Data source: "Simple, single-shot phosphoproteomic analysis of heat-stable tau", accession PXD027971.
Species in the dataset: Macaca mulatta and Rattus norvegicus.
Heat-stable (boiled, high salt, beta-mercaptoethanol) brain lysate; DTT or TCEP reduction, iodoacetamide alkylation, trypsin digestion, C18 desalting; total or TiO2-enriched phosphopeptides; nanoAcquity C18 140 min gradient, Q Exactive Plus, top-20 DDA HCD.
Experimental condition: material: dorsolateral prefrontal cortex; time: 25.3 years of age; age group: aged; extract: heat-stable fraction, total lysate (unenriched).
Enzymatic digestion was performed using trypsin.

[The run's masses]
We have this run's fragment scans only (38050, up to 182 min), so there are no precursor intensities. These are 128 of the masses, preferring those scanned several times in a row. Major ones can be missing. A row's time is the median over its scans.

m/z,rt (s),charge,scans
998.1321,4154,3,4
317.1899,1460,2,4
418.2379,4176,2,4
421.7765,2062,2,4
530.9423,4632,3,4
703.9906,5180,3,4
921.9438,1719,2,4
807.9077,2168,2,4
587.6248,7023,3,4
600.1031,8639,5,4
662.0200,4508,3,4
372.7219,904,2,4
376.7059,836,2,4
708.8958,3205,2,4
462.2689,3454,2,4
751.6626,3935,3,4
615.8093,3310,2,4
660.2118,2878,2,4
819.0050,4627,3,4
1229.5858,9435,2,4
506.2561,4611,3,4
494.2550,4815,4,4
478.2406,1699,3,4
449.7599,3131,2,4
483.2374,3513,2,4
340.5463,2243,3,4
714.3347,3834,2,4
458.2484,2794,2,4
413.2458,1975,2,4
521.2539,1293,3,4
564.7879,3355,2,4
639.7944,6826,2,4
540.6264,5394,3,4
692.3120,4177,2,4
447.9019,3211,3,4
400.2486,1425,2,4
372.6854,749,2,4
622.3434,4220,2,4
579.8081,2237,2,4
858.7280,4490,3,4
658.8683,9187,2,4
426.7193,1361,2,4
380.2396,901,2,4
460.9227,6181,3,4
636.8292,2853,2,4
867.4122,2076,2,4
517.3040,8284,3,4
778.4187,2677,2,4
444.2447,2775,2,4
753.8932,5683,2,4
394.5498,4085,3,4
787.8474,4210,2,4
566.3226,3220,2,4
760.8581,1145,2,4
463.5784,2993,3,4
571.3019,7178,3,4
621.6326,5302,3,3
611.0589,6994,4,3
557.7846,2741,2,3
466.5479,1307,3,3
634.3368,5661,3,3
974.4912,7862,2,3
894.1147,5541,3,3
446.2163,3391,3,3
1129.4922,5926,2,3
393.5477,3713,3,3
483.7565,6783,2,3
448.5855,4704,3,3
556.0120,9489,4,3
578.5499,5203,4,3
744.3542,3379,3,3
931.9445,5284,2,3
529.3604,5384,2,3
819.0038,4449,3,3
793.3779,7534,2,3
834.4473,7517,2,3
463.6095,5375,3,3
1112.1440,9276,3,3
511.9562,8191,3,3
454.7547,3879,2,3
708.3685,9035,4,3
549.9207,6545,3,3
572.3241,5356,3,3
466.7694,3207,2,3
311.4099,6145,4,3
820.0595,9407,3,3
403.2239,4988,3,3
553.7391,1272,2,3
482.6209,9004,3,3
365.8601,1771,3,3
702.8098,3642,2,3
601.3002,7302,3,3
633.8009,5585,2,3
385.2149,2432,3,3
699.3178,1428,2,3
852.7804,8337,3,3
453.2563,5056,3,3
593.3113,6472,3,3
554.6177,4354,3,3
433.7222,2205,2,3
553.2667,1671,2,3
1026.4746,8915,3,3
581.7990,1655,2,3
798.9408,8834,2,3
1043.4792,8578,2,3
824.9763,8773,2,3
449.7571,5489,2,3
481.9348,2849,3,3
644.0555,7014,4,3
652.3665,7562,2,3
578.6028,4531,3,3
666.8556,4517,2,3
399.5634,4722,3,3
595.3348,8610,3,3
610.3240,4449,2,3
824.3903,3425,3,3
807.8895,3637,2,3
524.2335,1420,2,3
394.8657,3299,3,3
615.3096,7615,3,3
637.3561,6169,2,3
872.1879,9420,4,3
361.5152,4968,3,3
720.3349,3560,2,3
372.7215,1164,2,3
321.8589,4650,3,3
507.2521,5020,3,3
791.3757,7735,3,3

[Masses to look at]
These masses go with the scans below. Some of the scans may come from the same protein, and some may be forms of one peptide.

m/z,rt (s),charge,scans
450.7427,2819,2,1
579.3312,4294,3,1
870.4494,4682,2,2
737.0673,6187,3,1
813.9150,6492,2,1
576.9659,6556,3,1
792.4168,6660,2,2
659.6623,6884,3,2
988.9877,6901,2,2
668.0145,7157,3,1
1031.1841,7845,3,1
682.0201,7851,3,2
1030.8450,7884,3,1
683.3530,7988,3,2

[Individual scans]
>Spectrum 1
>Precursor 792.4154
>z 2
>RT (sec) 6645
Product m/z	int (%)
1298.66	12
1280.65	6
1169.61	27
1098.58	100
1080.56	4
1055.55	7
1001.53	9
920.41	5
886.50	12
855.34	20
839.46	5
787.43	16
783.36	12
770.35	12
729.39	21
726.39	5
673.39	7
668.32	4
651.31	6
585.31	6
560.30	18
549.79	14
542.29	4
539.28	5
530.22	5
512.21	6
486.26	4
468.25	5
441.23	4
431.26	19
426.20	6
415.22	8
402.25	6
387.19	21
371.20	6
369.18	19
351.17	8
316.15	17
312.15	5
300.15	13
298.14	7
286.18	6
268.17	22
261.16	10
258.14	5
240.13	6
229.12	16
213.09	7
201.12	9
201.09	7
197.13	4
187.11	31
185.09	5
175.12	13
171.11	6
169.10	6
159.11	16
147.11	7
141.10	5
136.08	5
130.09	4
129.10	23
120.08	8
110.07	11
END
Likeliest peptide: VSVEAPDVNIEGLGGK (secure)
Protein: AHNAK nucleoprotein (AHNAK, F6S2X3)
Peak annotations:
  129.10 y1-18
  130.09 y1-17
  147.11 y1
  159.11 a2
  169.10 b2-18
  171.11 int(GL)
  185.09 int(PD-28)
  187.11 b2
  201.09 int(EA)
  201.12 int(VE-28)
  213.09 int(PD)
  229.12 int(VE)
  261.16 y3
  268.17 b3-18
  286.18 b3
  298.14 int(EAP)
  300.15 int(VEA)
  312.15 int(PDV)
  316.15 int(SVE)
  387.19 int(SVEA)
  415.22 b4
  426.20 int(PDVN)
  431.26 y5
  468.25 b5-18
  486.26 b5
  539.28 int(PDVNI)
  542.29 y6-18
  549.79 y11(2+)
  560.30 y6
  585.31 y12(2+)
  668.32 int(PDVNIE)
  673.39 y7
  787.43 y8
  886.50 y9
  1001.53 y10
  1080.56 y11-18
  1098.58 y11
  1169.61 y12
  1280.65 y13-18
  1298.66 y13

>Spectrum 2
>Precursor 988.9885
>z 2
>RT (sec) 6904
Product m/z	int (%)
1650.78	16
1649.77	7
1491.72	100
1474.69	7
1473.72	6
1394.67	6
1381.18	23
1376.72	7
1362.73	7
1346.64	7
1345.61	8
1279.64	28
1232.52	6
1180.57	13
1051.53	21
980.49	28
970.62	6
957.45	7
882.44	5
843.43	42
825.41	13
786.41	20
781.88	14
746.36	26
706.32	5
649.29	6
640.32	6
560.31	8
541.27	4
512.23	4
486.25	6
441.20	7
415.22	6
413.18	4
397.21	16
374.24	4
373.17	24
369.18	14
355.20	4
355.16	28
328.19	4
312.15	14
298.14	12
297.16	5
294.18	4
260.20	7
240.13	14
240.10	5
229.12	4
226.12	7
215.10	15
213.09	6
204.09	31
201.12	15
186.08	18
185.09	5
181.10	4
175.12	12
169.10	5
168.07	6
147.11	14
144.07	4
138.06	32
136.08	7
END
Likeliest peptide: VDISAPDVEAHGPEWNLK (secure)
Protein: AHNAK nucleoprotein (AHNAK, F6S2X3)
Peak annotations:
  147.11 y1
  169.10 int(AP)
  185.09 int(PD-28)
  201.12 int(IS)
  213.09 int(PD)
  215.10 b2
  229.12 int(DI)
  260.20 y2
  312.15 int(PDV)
  328.19 b3
  374.24 y3
  397.21 b4-18
  413.18 int(PEW)
  415.22 b4
  441.20 int(PDVE)
  486.25 b5
  512.23 int(PDVEA)
  560.31 y4
  640.32 y11(2+)
  649.29 int(PDVEAH)
  746.36 y13(2+)
  781.88 y14(2+)
  786.41 y6
  825.41 y15(2+)
  843.43 y7
  980.49 y8
  1051.53 y9
  1180.57 y10
  1279.64 y11
  1394.67 y12
  1473.72 y13-18
  1474.69 y13-17
  1491.72 y13
  1649.77 y15

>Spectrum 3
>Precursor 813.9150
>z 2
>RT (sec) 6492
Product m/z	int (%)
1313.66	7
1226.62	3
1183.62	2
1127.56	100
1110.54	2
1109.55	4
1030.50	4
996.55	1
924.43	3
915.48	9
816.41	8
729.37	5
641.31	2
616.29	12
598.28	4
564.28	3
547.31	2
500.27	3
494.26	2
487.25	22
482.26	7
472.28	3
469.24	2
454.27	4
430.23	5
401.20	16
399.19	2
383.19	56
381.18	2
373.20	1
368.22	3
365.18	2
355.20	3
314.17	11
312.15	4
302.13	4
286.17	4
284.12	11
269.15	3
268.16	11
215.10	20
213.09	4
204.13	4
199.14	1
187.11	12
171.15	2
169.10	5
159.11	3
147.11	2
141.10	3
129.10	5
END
Likeliest peptide: VDVSVPDVSIEGPEGK (secure)
Protein: AHNAK nucleoprotein (AHNAK, F6S2X3)
Peak annotations:
  129.10 y1-18
  147.11 y1
  187.11 a2
  204.13 y2
  213.09 int(PD)
  215.10 b2
  284.12 int(EGP)
  286.17 a3
  302.13 int(DVS)
  312.15 int(VPD)
  314.17 b3
  383.19 b4-18
  399.19 int(SVPD)
  401.20 b4
  430.23 y4
  469.24 y5-18
  482.26 b5-18
  487.25 y5
  500.27 b5
  564.28 y11(2+)
  598.28 y6-18
  616.29 y6
  641.31 int(PDVSIE)
  729.37 y7
  816.41 y8
  915.48 y9
  1030.50 y10
  1109.55 y11-18
  1110.54 y11-17
  1127.56 y11
  1226.62 y12
  1313.66 y13

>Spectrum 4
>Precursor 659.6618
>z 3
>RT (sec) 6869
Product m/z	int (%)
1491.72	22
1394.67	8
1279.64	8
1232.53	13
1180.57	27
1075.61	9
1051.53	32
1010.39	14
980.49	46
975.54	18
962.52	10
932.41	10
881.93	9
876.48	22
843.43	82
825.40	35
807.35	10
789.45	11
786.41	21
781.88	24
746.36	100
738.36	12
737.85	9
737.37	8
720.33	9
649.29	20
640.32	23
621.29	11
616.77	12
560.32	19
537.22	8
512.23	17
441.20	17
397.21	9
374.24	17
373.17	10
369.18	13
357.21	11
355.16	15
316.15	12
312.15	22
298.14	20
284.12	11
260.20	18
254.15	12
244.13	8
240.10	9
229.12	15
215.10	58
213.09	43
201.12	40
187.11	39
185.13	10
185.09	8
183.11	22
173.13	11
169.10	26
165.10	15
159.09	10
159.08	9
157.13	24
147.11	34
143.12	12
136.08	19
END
Same neutral mass as scan 2, in a different charge state. Recurring here: that scan's y10, y11, y11(2+), y12, y13, y13(2+), y14(2+) and y15(2+).
Likeliest peptide: VDISAPDVEAHGPEWNLK (secure)
Protein: AHNAK nucleoprotein (AHNAK, F6S2X3)
Peak annotations:
  147.11 y1
  159.08 int(SA)
  159.09 W immonium
  169.10 int(AP)
  173.13 int(IS-28)
  183.11 int(IS-18)
  185.09 int(PD-28)
  187.11 a2
  201.12 int(IS)
  213.09 int(PD)
  215.10 b2
  229.12 int(DI)
  260.20 y2
  284.12 int(APD)
  298.14 int(DIS-18)
  312.15 int(PDV)
  316.15 int(DIS)
  357.21 y3-17
  374.24 y3
  397.21 b4-18
  441.20 int(PDVE)
  512.23 int(PDVEA)
  560.32 y4
  640.32 y11(2+)
  649.29 int(PDVEAH)
  737.85 y13-17(2+)
  738.36 y13-17(2+) isotope
  746.36 y13(2+)
  781.88 y14(2+)
  786.41 y6
  825.40 y15(2+)
  843.43 y7
  881.93 y16(2+)
  980.49 y8
  1051.53 y9
  1180.57 y10
  1279.64 y11
  1394.67 y12
  1491.72 y13

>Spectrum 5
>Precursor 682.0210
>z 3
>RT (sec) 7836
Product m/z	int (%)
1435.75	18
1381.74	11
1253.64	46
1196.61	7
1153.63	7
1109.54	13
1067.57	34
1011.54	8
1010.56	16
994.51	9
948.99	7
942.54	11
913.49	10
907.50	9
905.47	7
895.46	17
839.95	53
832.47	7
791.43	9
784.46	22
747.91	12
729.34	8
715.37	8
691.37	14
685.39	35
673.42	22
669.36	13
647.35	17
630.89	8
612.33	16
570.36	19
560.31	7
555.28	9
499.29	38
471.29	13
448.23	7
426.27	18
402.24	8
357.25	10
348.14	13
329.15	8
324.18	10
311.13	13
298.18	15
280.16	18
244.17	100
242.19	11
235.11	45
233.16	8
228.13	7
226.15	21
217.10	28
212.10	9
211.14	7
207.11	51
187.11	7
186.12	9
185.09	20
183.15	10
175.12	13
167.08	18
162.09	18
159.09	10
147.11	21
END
Likeliest peptide: FSMPSLKGEGPEVDVNLPK (secure)
Protein: AHNAK nucleoprotein (AHNAK, F6S2X3)
Peak annotations:
  147.11 y1
  167.08 int(PS-18)
  183.15 int(LP-28)
  185.09 int(PS)
  186.12 int(KG)
  207.11 a2
  211.14 int(LP)
  217.10 b2-18
  226.15 y2-18
  228.13 int(NL)
  235.11 b2
  242.19 int(LK)
  244.17 y2
  280.16 int(PSL-18)
  298.18 int(PSL)
  329.15 int(DVN)
  348.14 b3-18
  357.25 y3
  426.27 int(PSLK)
  471.29 y4
  560.31 y16(3+)
  570.36 y5
  612.33 int(PSLKGE)
  685.39 y6
  691.37 y13(2+)
  729.34 b14-17(2+)
  747.91 y14(2+)
  784.46 y7
  791.43 y15(2+)
  839.95 y16(2+)
  905.47 y17(2+)
  913.49 y8
  948.99 y18(2+)
  1010.56 y9
  1067.57 y10
  1196.61 y11
  1253.64 y12
  1381.74 y13

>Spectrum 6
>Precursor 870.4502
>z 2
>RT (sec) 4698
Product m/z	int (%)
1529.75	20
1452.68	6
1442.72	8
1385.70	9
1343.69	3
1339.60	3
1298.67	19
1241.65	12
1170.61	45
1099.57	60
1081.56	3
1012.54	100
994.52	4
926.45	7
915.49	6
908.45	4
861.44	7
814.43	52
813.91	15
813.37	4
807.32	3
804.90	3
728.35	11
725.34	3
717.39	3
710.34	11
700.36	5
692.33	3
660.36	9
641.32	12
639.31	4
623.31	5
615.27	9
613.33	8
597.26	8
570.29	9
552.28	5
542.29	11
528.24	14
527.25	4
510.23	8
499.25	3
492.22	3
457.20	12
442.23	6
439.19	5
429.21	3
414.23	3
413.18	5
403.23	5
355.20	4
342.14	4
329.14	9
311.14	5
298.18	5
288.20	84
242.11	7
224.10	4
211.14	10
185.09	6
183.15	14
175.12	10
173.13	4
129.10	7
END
Likeliest peptide: LPSGSGAASPTPGSAVDIR (secure)
Protein: AHNAK nucleoprotein (AHNAK, F6S2X3)
Peak annotations:
  175.12 y1
  183.15 a2
  185.09 int(PS)
  211.14 b2
  224.10 int(PSG-18)
  242.11 int(PSG)
  288.20 y2
  298.18 b3
  329.14 int(PSGS)
  355.20 b4
  403.23 y3
  414.23 a5
  442.23 b5
  457.20 int(PSGSGA)
  499.25 b6
  527.25 int(PGSAVD)
  542.29 a7
  552.28 b7-18
  570.29 b7
  613.33 a8
  623.31 b8-18
  641.32 b8
  660.36 y6
  700.36 y7-17
  710.34 b9-18
  717.39 y7
  728.35 b9
  804.90 y18-18(2+)
  813.91 y18(2+)
  814.43 y8
  861.44 precursor-18(2+)
  908.45 b11-18
  915.49 y9
  926.45 b11
  994.52 y10-18
  1012.54 y10
  1081.56 y11-18
  1099.57 y11
  1170.61 y12
  1241.65 y13
  1298.67 y14
  1385.70 y15
  1442.72 y16
  1452.68 b17
  1529.75 y17

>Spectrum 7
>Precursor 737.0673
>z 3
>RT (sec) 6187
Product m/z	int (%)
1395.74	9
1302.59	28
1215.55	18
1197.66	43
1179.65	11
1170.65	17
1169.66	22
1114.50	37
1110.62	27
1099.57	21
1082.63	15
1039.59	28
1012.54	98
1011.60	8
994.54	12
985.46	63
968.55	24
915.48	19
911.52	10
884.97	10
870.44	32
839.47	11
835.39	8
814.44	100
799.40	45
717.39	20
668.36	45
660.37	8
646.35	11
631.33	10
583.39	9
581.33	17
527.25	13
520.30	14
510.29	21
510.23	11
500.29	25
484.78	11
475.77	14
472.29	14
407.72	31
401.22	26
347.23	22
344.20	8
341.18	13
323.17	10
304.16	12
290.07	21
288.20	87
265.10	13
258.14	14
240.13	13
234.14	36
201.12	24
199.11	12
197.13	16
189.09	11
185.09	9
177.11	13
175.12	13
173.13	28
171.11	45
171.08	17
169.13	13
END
Against scan 6, the neutral mass is about 469.29 Da heavier. Shared peaks include that scan's y1, y2, y6, y7, y8, y9, y10 and y11. Shifted by that mass: that scan's b5 to 911.52 (b9 here), b6 to 968.55 (b10 here), b7 to 1039.59 (b11 here), b8 to 1110.62 (b12 here), b9 to 1197.66 (b13 here).
Likeliest peptide: TVIRLPSGSGAASPTPGSAVDIR (secure)
Protein: AHNAK nucleoprotein (AHNAK, F6S2X3)
Peak annotations:
  173.13 a2
  175.12 y1
  185.09 int(PS)
  199.11 int(PT)
  201.12 b2
  288.20 y2
  407.72 y8(2+)
  475.77 b10-18(2+)
  484.78 b10(2+)
  520.30 b11(2+)
  527.25 int(PGSAVD)
  583.39 b5
  660.37 y6
  717.39 y7
  814.44 y8
  911.52 b9
  915.48 y9
  968.55 b10
  994.54 y10-18
  1011.60 a11
  1012.54 y10
  1039.59 b11
  1082.63 a12
  1099.57 y11
  1110.62 b12
  1169.66 a13
  1179.65 b13-18
  1197.66 b13
  1395.74 b15
Likely interfering peptide: GLSTEDAMSAYISK (2+), giving b2 171.11, y2 234.14, b3 258.14, y3 347.23, y4 510.29, y5 581.33, y6 668.36, y7 799.40, y8 870.44, y9 985.46, y10 1114.50, y11 1215.55, y12 1302.59

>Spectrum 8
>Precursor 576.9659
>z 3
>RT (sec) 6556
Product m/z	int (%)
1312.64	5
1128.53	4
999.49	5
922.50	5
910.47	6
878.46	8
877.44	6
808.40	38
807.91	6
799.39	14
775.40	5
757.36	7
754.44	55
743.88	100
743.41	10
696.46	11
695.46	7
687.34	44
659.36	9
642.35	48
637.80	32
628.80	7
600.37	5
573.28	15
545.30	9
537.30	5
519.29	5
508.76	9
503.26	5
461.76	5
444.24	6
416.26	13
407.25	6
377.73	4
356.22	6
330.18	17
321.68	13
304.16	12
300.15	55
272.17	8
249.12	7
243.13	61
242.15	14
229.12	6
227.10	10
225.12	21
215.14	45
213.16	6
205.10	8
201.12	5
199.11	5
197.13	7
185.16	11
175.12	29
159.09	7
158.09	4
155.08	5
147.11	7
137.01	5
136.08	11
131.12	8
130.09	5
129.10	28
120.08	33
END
Likeliest peptide: FGVLTGPEGQTPEAGLR (secure)
Protein: AHNAK nucleoprotein (AHNAK, F6S2X3)
Peak annotations:
  120.08 F immonium
  158.09 y1-17
  175.12 y1
  205.10 b2
  304.16 b3
  321.68 y6(2+)
  416.26 y4
  545.30 y5
  642.35 y6
  743.41 y7
  910.47 y9-18
  1312.64 y13

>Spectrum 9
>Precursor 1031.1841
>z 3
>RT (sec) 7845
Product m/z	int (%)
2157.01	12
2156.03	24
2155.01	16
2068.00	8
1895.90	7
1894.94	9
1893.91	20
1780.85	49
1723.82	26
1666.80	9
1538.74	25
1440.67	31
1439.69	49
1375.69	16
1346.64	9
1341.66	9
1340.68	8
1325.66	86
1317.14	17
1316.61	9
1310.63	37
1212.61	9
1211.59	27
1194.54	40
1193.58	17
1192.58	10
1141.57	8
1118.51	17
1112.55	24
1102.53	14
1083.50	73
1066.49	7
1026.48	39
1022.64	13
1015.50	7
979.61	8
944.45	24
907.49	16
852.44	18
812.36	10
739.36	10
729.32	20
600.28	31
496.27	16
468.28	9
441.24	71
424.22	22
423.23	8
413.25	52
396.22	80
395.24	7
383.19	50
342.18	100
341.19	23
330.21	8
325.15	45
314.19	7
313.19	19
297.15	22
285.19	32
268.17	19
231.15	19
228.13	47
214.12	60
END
Likeliest peptide: GGVQVPAVDISSSLGGGAVEVQGPSLESGDHGK at M+1 (secure)
Protein: AHNAK nucleoprotein (AHNAK, F6S2X3)
Peak annotations:
  214.12 b3
  228.13 int(VQ)
  268.17 int(VPA)
  325.15 b4-17
  341.19 y3
  342.18 b4
  383.19 int(PAVD)
  396.22 int(QVPA)
  413.25 a5
  423.23 b5-18
  424.22 b5-17
  441.24 b5
  496.27 int(PAVDI)
  600.28 y6
  729.32 y7
  1026.48 y10
  1066.49 y11-17
  1083.50 y11
  1194.54 y12-17
  1310.63 y13
  1317.14 y28-17(2+)
  1325.66 y28(2+)
  1439.69 y14
  1538.74 y15
  1666.80 y17
  1723.82 y18
  1780.85 y19
  1893.91 y20
  2068.00 y22
  2155.01 y23

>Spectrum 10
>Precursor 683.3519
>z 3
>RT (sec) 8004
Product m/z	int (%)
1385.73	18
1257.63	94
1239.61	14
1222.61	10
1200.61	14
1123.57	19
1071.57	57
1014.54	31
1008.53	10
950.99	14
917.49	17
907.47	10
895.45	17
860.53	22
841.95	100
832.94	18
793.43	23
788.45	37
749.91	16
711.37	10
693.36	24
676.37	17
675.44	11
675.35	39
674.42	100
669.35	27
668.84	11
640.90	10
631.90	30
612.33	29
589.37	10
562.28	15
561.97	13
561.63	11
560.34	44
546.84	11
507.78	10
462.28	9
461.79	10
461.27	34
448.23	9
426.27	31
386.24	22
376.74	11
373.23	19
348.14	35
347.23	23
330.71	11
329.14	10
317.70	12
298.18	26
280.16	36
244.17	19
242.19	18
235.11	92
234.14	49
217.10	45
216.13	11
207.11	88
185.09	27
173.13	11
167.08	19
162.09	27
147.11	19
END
Likeliest peptide: FSMPSLKGEGPELDVNLSK (secure)
Protein: AHNAK nucleoprotein (AHNAK, F6S2X3)
Peak annotations:
  147.11 y1
  167.08 int(PS-18)
  185.09 int(PS)
  207.11 a2
  216.13 y2-18
  217.10 b2-18
  234.14 y2
  235.11 b2
  242.19 int(LK)
  280.16 int(PSL-18)
  298.18 int(PSL)
  329.14 int(DVN)
  347.23 y3
  348.14 b3-18
  386.24 int(SLKG)
  426.27 int(PSLK)
  461.27 y4
  507.78 y9(2+)
  560.34 y5
  561.63 y16(3+)
  561.97 y16(3+) isotope
  612.33 int(PSLKGE)
  693.36 y13(2+)
  749.91 y14(2+)
  788.45 y7
  793.43 y15(2+)
  832.94 y16-18(2+)
  841.95 y16(2+)
  907.47 y17(2+)
  917.49 y8
  950.99 y18(2+)
  1014.54 y9
  1071.57 y10
  1200.61 y11
  1239.61 y12-18
  1257.63 y12
  1385.73 y13

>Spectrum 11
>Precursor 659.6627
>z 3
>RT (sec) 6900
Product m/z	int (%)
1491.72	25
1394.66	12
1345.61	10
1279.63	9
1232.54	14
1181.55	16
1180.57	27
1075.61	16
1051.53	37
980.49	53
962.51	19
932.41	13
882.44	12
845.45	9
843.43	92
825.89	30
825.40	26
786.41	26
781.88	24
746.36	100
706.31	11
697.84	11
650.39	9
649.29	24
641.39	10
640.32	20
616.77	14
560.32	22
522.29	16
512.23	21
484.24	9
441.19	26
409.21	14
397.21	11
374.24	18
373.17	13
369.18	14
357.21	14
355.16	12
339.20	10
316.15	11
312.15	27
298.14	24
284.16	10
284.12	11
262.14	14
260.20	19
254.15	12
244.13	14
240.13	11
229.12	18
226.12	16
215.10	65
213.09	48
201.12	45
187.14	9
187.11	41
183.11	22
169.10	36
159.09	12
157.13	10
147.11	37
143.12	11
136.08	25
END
Same precursor as scan 4. Recurring here: scan 4's y10, y11, y11(2+), y12, y13, y13(2+), y14(2+) and y15(2+).
Likeliest peptide: VDISAPDVEAHGPEWNLK (secure)
Protein: AHNAK nucleoprotein (AHNAK, F6S2X3)
Peak annotations:
  147.11 y1
  159.09 W immonium
  169.10 int(AP)
  183.11 int(IS-18)
  187.11 a2
  201.12 int(IS)
  213.09 int(PD)
  215.10 b2
  229.12 int(DI)
  260.20 y2
  284.12 int(APD)
  298.14 int(DIS-18)
  312.15 int(PDV)
  316.15 int(DIS)
  357.21 y3-17
  374.24 y3
  397.21 b4-18
  441.19 int(PDVE)
  512.23 int(PDVEA)
  560.32 y4
  640.32 y11(2+)
  649.29 int(PDVEAH)
  697.84 y12(2+)
  746.36 y13(2+)
  781.88 y14(2+)
  786.41 y6
  825.40 y15(2+)
  825.89 y15(2+) isotope
  843.43 y7
  980.49 y8
  1051.53 y9
  1180.57 y10
  1279.63 y11
  1394.66 y12
  1491.72 y13

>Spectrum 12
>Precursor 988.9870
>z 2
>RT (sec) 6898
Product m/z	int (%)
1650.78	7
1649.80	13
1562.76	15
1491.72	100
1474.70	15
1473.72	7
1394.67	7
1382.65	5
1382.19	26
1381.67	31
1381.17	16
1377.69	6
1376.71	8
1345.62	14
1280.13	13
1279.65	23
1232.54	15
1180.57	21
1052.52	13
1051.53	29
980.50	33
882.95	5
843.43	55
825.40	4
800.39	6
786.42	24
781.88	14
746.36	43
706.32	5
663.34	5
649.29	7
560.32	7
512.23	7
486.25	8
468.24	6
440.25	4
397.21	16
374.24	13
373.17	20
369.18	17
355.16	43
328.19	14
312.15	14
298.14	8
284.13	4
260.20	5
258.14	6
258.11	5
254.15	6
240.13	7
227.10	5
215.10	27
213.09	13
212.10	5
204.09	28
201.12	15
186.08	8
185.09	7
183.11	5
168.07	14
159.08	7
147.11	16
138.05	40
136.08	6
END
The same precursor as scan 2 and at about the same time. The peaks in common include scan 2's y10, y11, y12, y13, y13(2+), y14(2+), y15 and y15(2+).
Likeliest peptide: VDISAPDVEAHGPEWNLK (secure)
Protein: AHNAK nucleoprotein (AHNAK, F6S2X3)
Peak annotations:
  147.11 y1
  159.08 int(SA)
  183.11 int(IS-18)
  185.09 int(PD-28)
  201.12 int(IS)
  213.09 int(PD)
  215.10 b2
  227.10 int(PE)
  260.20 y2
  284.13 int(APD)
  312.15 int(PDV)
  328.19 b3
  374.24 y3
  397.21 b4-18
  468.24 b5-18
  486.25 b5
  512.23 int(PDVEA)
  560.32 y4
  649.29 int(PDVEAH)
  746.36 y13(2+)
  781.88 y14(2+)
  786.42 y6
  825.40 y15(2+)
  843.43 y7
  980.50 y8
  1051.53 y9
  1180.57 y10
  1279.65 y11
  1394.67 y12
  1473.72 y13-18
  1474.70 y13-17
  1491.72 y13
  1562.76 y14
  1649.80 y15

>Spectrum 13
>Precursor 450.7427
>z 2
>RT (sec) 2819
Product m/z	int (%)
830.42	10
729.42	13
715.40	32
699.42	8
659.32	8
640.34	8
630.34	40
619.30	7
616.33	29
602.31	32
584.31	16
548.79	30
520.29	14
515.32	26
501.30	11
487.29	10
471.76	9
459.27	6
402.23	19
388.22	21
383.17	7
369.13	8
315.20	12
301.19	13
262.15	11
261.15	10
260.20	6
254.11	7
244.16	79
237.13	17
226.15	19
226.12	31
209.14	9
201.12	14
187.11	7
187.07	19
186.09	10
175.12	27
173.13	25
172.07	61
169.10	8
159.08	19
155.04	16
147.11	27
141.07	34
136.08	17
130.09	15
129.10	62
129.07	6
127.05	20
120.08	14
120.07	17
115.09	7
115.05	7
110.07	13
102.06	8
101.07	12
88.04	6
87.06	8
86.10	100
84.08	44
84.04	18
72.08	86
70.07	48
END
Likeliest peptide: GNVDISAPK (secure)
Protein: AHNAK nucleoprotein (AHNAK, F6S2X3)
Peak annotations:
  70.07 P immonium
  72.08 V immonium
  84.08 K-17 immonium
  86.10 L/I immonium
  87.06 N immonium
  88.04 D immonium
  129.10 y1-18
  130.09 y1-17
  141.07 int(SA-18)
  147.11 y1
  155.04 b2-17
  159.08 int(SA)
  169.10 int(AP)
  172.07 b2
  173.13 int(IS-28)
  201.12 int(IS)
  226.15 y2-18
  244.16 y2
  254.11 b3-17
  315.20 y3
  402.23 y4
  515.32 y5
  630.34 y6
  729.42 y7

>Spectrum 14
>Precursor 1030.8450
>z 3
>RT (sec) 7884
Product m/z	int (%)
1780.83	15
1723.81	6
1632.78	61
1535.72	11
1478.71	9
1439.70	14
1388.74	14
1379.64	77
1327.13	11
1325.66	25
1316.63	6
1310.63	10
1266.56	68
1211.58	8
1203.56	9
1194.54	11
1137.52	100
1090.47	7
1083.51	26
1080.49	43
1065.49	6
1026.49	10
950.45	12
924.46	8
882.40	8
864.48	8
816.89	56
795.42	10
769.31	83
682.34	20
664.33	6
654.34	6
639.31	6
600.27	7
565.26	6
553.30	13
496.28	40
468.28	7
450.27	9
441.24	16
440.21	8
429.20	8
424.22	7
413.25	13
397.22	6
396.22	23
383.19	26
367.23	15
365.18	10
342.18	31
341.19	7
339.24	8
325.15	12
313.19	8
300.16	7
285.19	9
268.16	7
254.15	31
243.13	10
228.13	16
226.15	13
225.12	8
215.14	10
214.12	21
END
Likeliest peptide: GGVQVPAVDISSSLGGGAVEVQGPSLESGDHGK (probable)
Protein: AHNAK nucleoprotein (AHNAK, F6S2X3)
Peak annotations:
  214.12 b3
  228.13 int(LGG)
  268.16 int(VPA)
  300.16 int(AVE)
  325.15 b4-17
  341.19 y3
  342.18 b4
  367.23 int(VPAV)
  383.19 int(PAVD)
  396.22 int(QVPA)
  413.25 a5
  424.22 b5-17
  441.24 b5
  496.28 int(PAVDI)
  600.27 y6
  882.40 y19-17(2+)
  1026.49 y10
  1065.49 y11-18
  1083.51 y11
  1194.54 y12-17
  1211.58 y12
  1310.63 y13
  1316.63 y28-18(2+)
  1325.66 y28(2+)
  1439.70 y14
  1723.81 y18
  1780.83 y19

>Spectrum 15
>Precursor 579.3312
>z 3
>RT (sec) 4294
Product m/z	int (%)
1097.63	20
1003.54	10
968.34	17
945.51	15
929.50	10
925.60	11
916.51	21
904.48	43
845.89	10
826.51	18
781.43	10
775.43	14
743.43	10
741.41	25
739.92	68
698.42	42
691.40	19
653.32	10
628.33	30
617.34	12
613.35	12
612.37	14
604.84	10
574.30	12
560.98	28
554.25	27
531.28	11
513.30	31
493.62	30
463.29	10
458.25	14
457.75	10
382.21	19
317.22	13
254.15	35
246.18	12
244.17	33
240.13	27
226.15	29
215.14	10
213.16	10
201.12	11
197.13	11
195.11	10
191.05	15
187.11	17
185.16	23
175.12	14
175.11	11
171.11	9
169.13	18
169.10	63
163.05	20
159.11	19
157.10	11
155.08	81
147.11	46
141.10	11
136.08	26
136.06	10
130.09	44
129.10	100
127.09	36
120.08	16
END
Likeliest peptide: VSAPGVQGDVKGPQVAVK (probable)
Protein: AHNAK nucleoprotein (AHNAK, F6S2X3)
Peak annotations:
  129.10 y1-18
  130.09 y1-17
  147.11 y1
  159.11 y3(2+)
  169.10 b2-18
  187.11 b2
  240.13 b3-18
  246.18 y2
  254.15 int(PGV)
  317.22 y3
  382.21 int(PGVQ)
  463.29 y9(2+)
  493.62 y15(3+)
  554.25 int(PGVQGD)
  604.84 y12-17(2+)
  613.35 y12(2+)
  691.40 y14(2+)
  698.42 y7
  739.92 y15(2+)
  775.43 y16(2+)
  826.51 y8
  1097.63 y11

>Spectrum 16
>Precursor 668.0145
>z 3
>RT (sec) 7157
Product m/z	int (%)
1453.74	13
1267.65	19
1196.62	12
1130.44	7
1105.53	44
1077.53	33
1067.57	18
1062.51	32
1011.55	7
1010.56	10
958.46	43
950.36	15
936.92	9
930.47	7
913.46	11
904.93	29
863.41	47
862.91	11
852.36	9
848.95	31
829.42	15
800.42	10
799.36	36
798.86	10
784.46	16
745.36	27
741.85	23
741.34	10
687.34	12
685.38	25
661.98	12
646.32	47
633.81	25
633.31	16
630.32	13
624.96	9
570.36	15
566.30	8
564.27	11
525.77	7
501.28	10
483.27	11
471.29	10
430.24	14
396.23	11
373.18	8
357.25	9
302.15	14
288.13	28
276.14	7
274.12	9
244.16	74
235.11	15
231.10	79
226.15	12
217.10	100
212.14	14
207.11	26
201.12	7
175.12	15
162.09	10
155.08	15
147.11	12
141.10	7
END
Likeliest peptide: FSAPGFKAEGPEVDVNLPK (secure)
Protein: AHNAK nucleoprotein (AHNAK, F6S2X3)
Peak annotations:
  147.11 y1
  207.11 a2
  217.10 b2-18
  226.15 y2-18
  235.11 b2
  244.16 y2
  288.13 b3-18
  302.15 int(PGF)
  357.25 y3
  373.18 int(APGF)
  430.24 int(PGFK)
  471.29 y4
  501.28 int(PGFKA)
  525.77 y10-17(2+)
  566.30 y16(3+)
  570.36 y5
  630.32 int(PGFKAE)
  685.38 y6
  784.46 y7
  800.42 y15(2+)
  848.95 y16(2+)
  1010.56 y9
  1067.57 y10
  1196.62 y11
  1267.65 y12

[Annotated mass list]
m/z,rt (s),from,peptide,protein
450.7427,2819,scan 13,GNVDISAPK,AHNAK
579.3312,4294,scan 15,VSAPGVQGDVKGPQVAVK,AHNAK
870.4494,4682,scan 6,LPSGSGAASPTPGSAVDIR,AHNAK
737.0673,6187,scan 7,TVIRLPSGSGAASPTPGSAVDIR,AHNAK
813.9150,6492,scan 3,VDVSVPDVSIEGPEGK,AHNAK
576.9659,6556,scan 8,FGVLTGPEGQTPEAGLR,AHNAK
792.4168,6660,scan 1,VSVEAPDVNIEGLGGK,AHNAK
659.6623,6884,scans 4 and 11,VDISAPDVEAHGPEWNLK,AHNAK
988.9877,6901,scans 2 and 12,VDISAPDVEAHGPEWNLK,AHNAK
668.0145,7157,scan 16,FSAPGFKAEGPEVDVNLPK,AHNAK
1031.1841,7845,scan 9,GGVQVPAVDISSSLGGGAVEVQGPSLESGDHGK at M+1,AHNAK
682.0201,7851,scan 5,FSMPSLKGEGPEVDVNLPK,AHNAK
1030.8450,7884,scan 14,GGVQVPAVDISSSLGGGAVEVQGPSLESGDHGK,AHNAK
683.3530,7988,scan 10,FSMPSLKGEGPELDVNLSK,AHNAK

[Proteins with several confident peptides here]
- Scans 1, 2, 3, 4, 5, 6, 7, 8, 9, 10, 11, 12, 13, 14, 15 and 16: 12 peptides of AHNAK nucleoprotein (AHNAK, F6S2X3). These scans cover residues 205-227, 273-305, 316-332, 522-539, 612-629, 666-681, 760-778, 788-803, 1009-1027, 1086-1094 and 1137-1155 of its 5825 residues.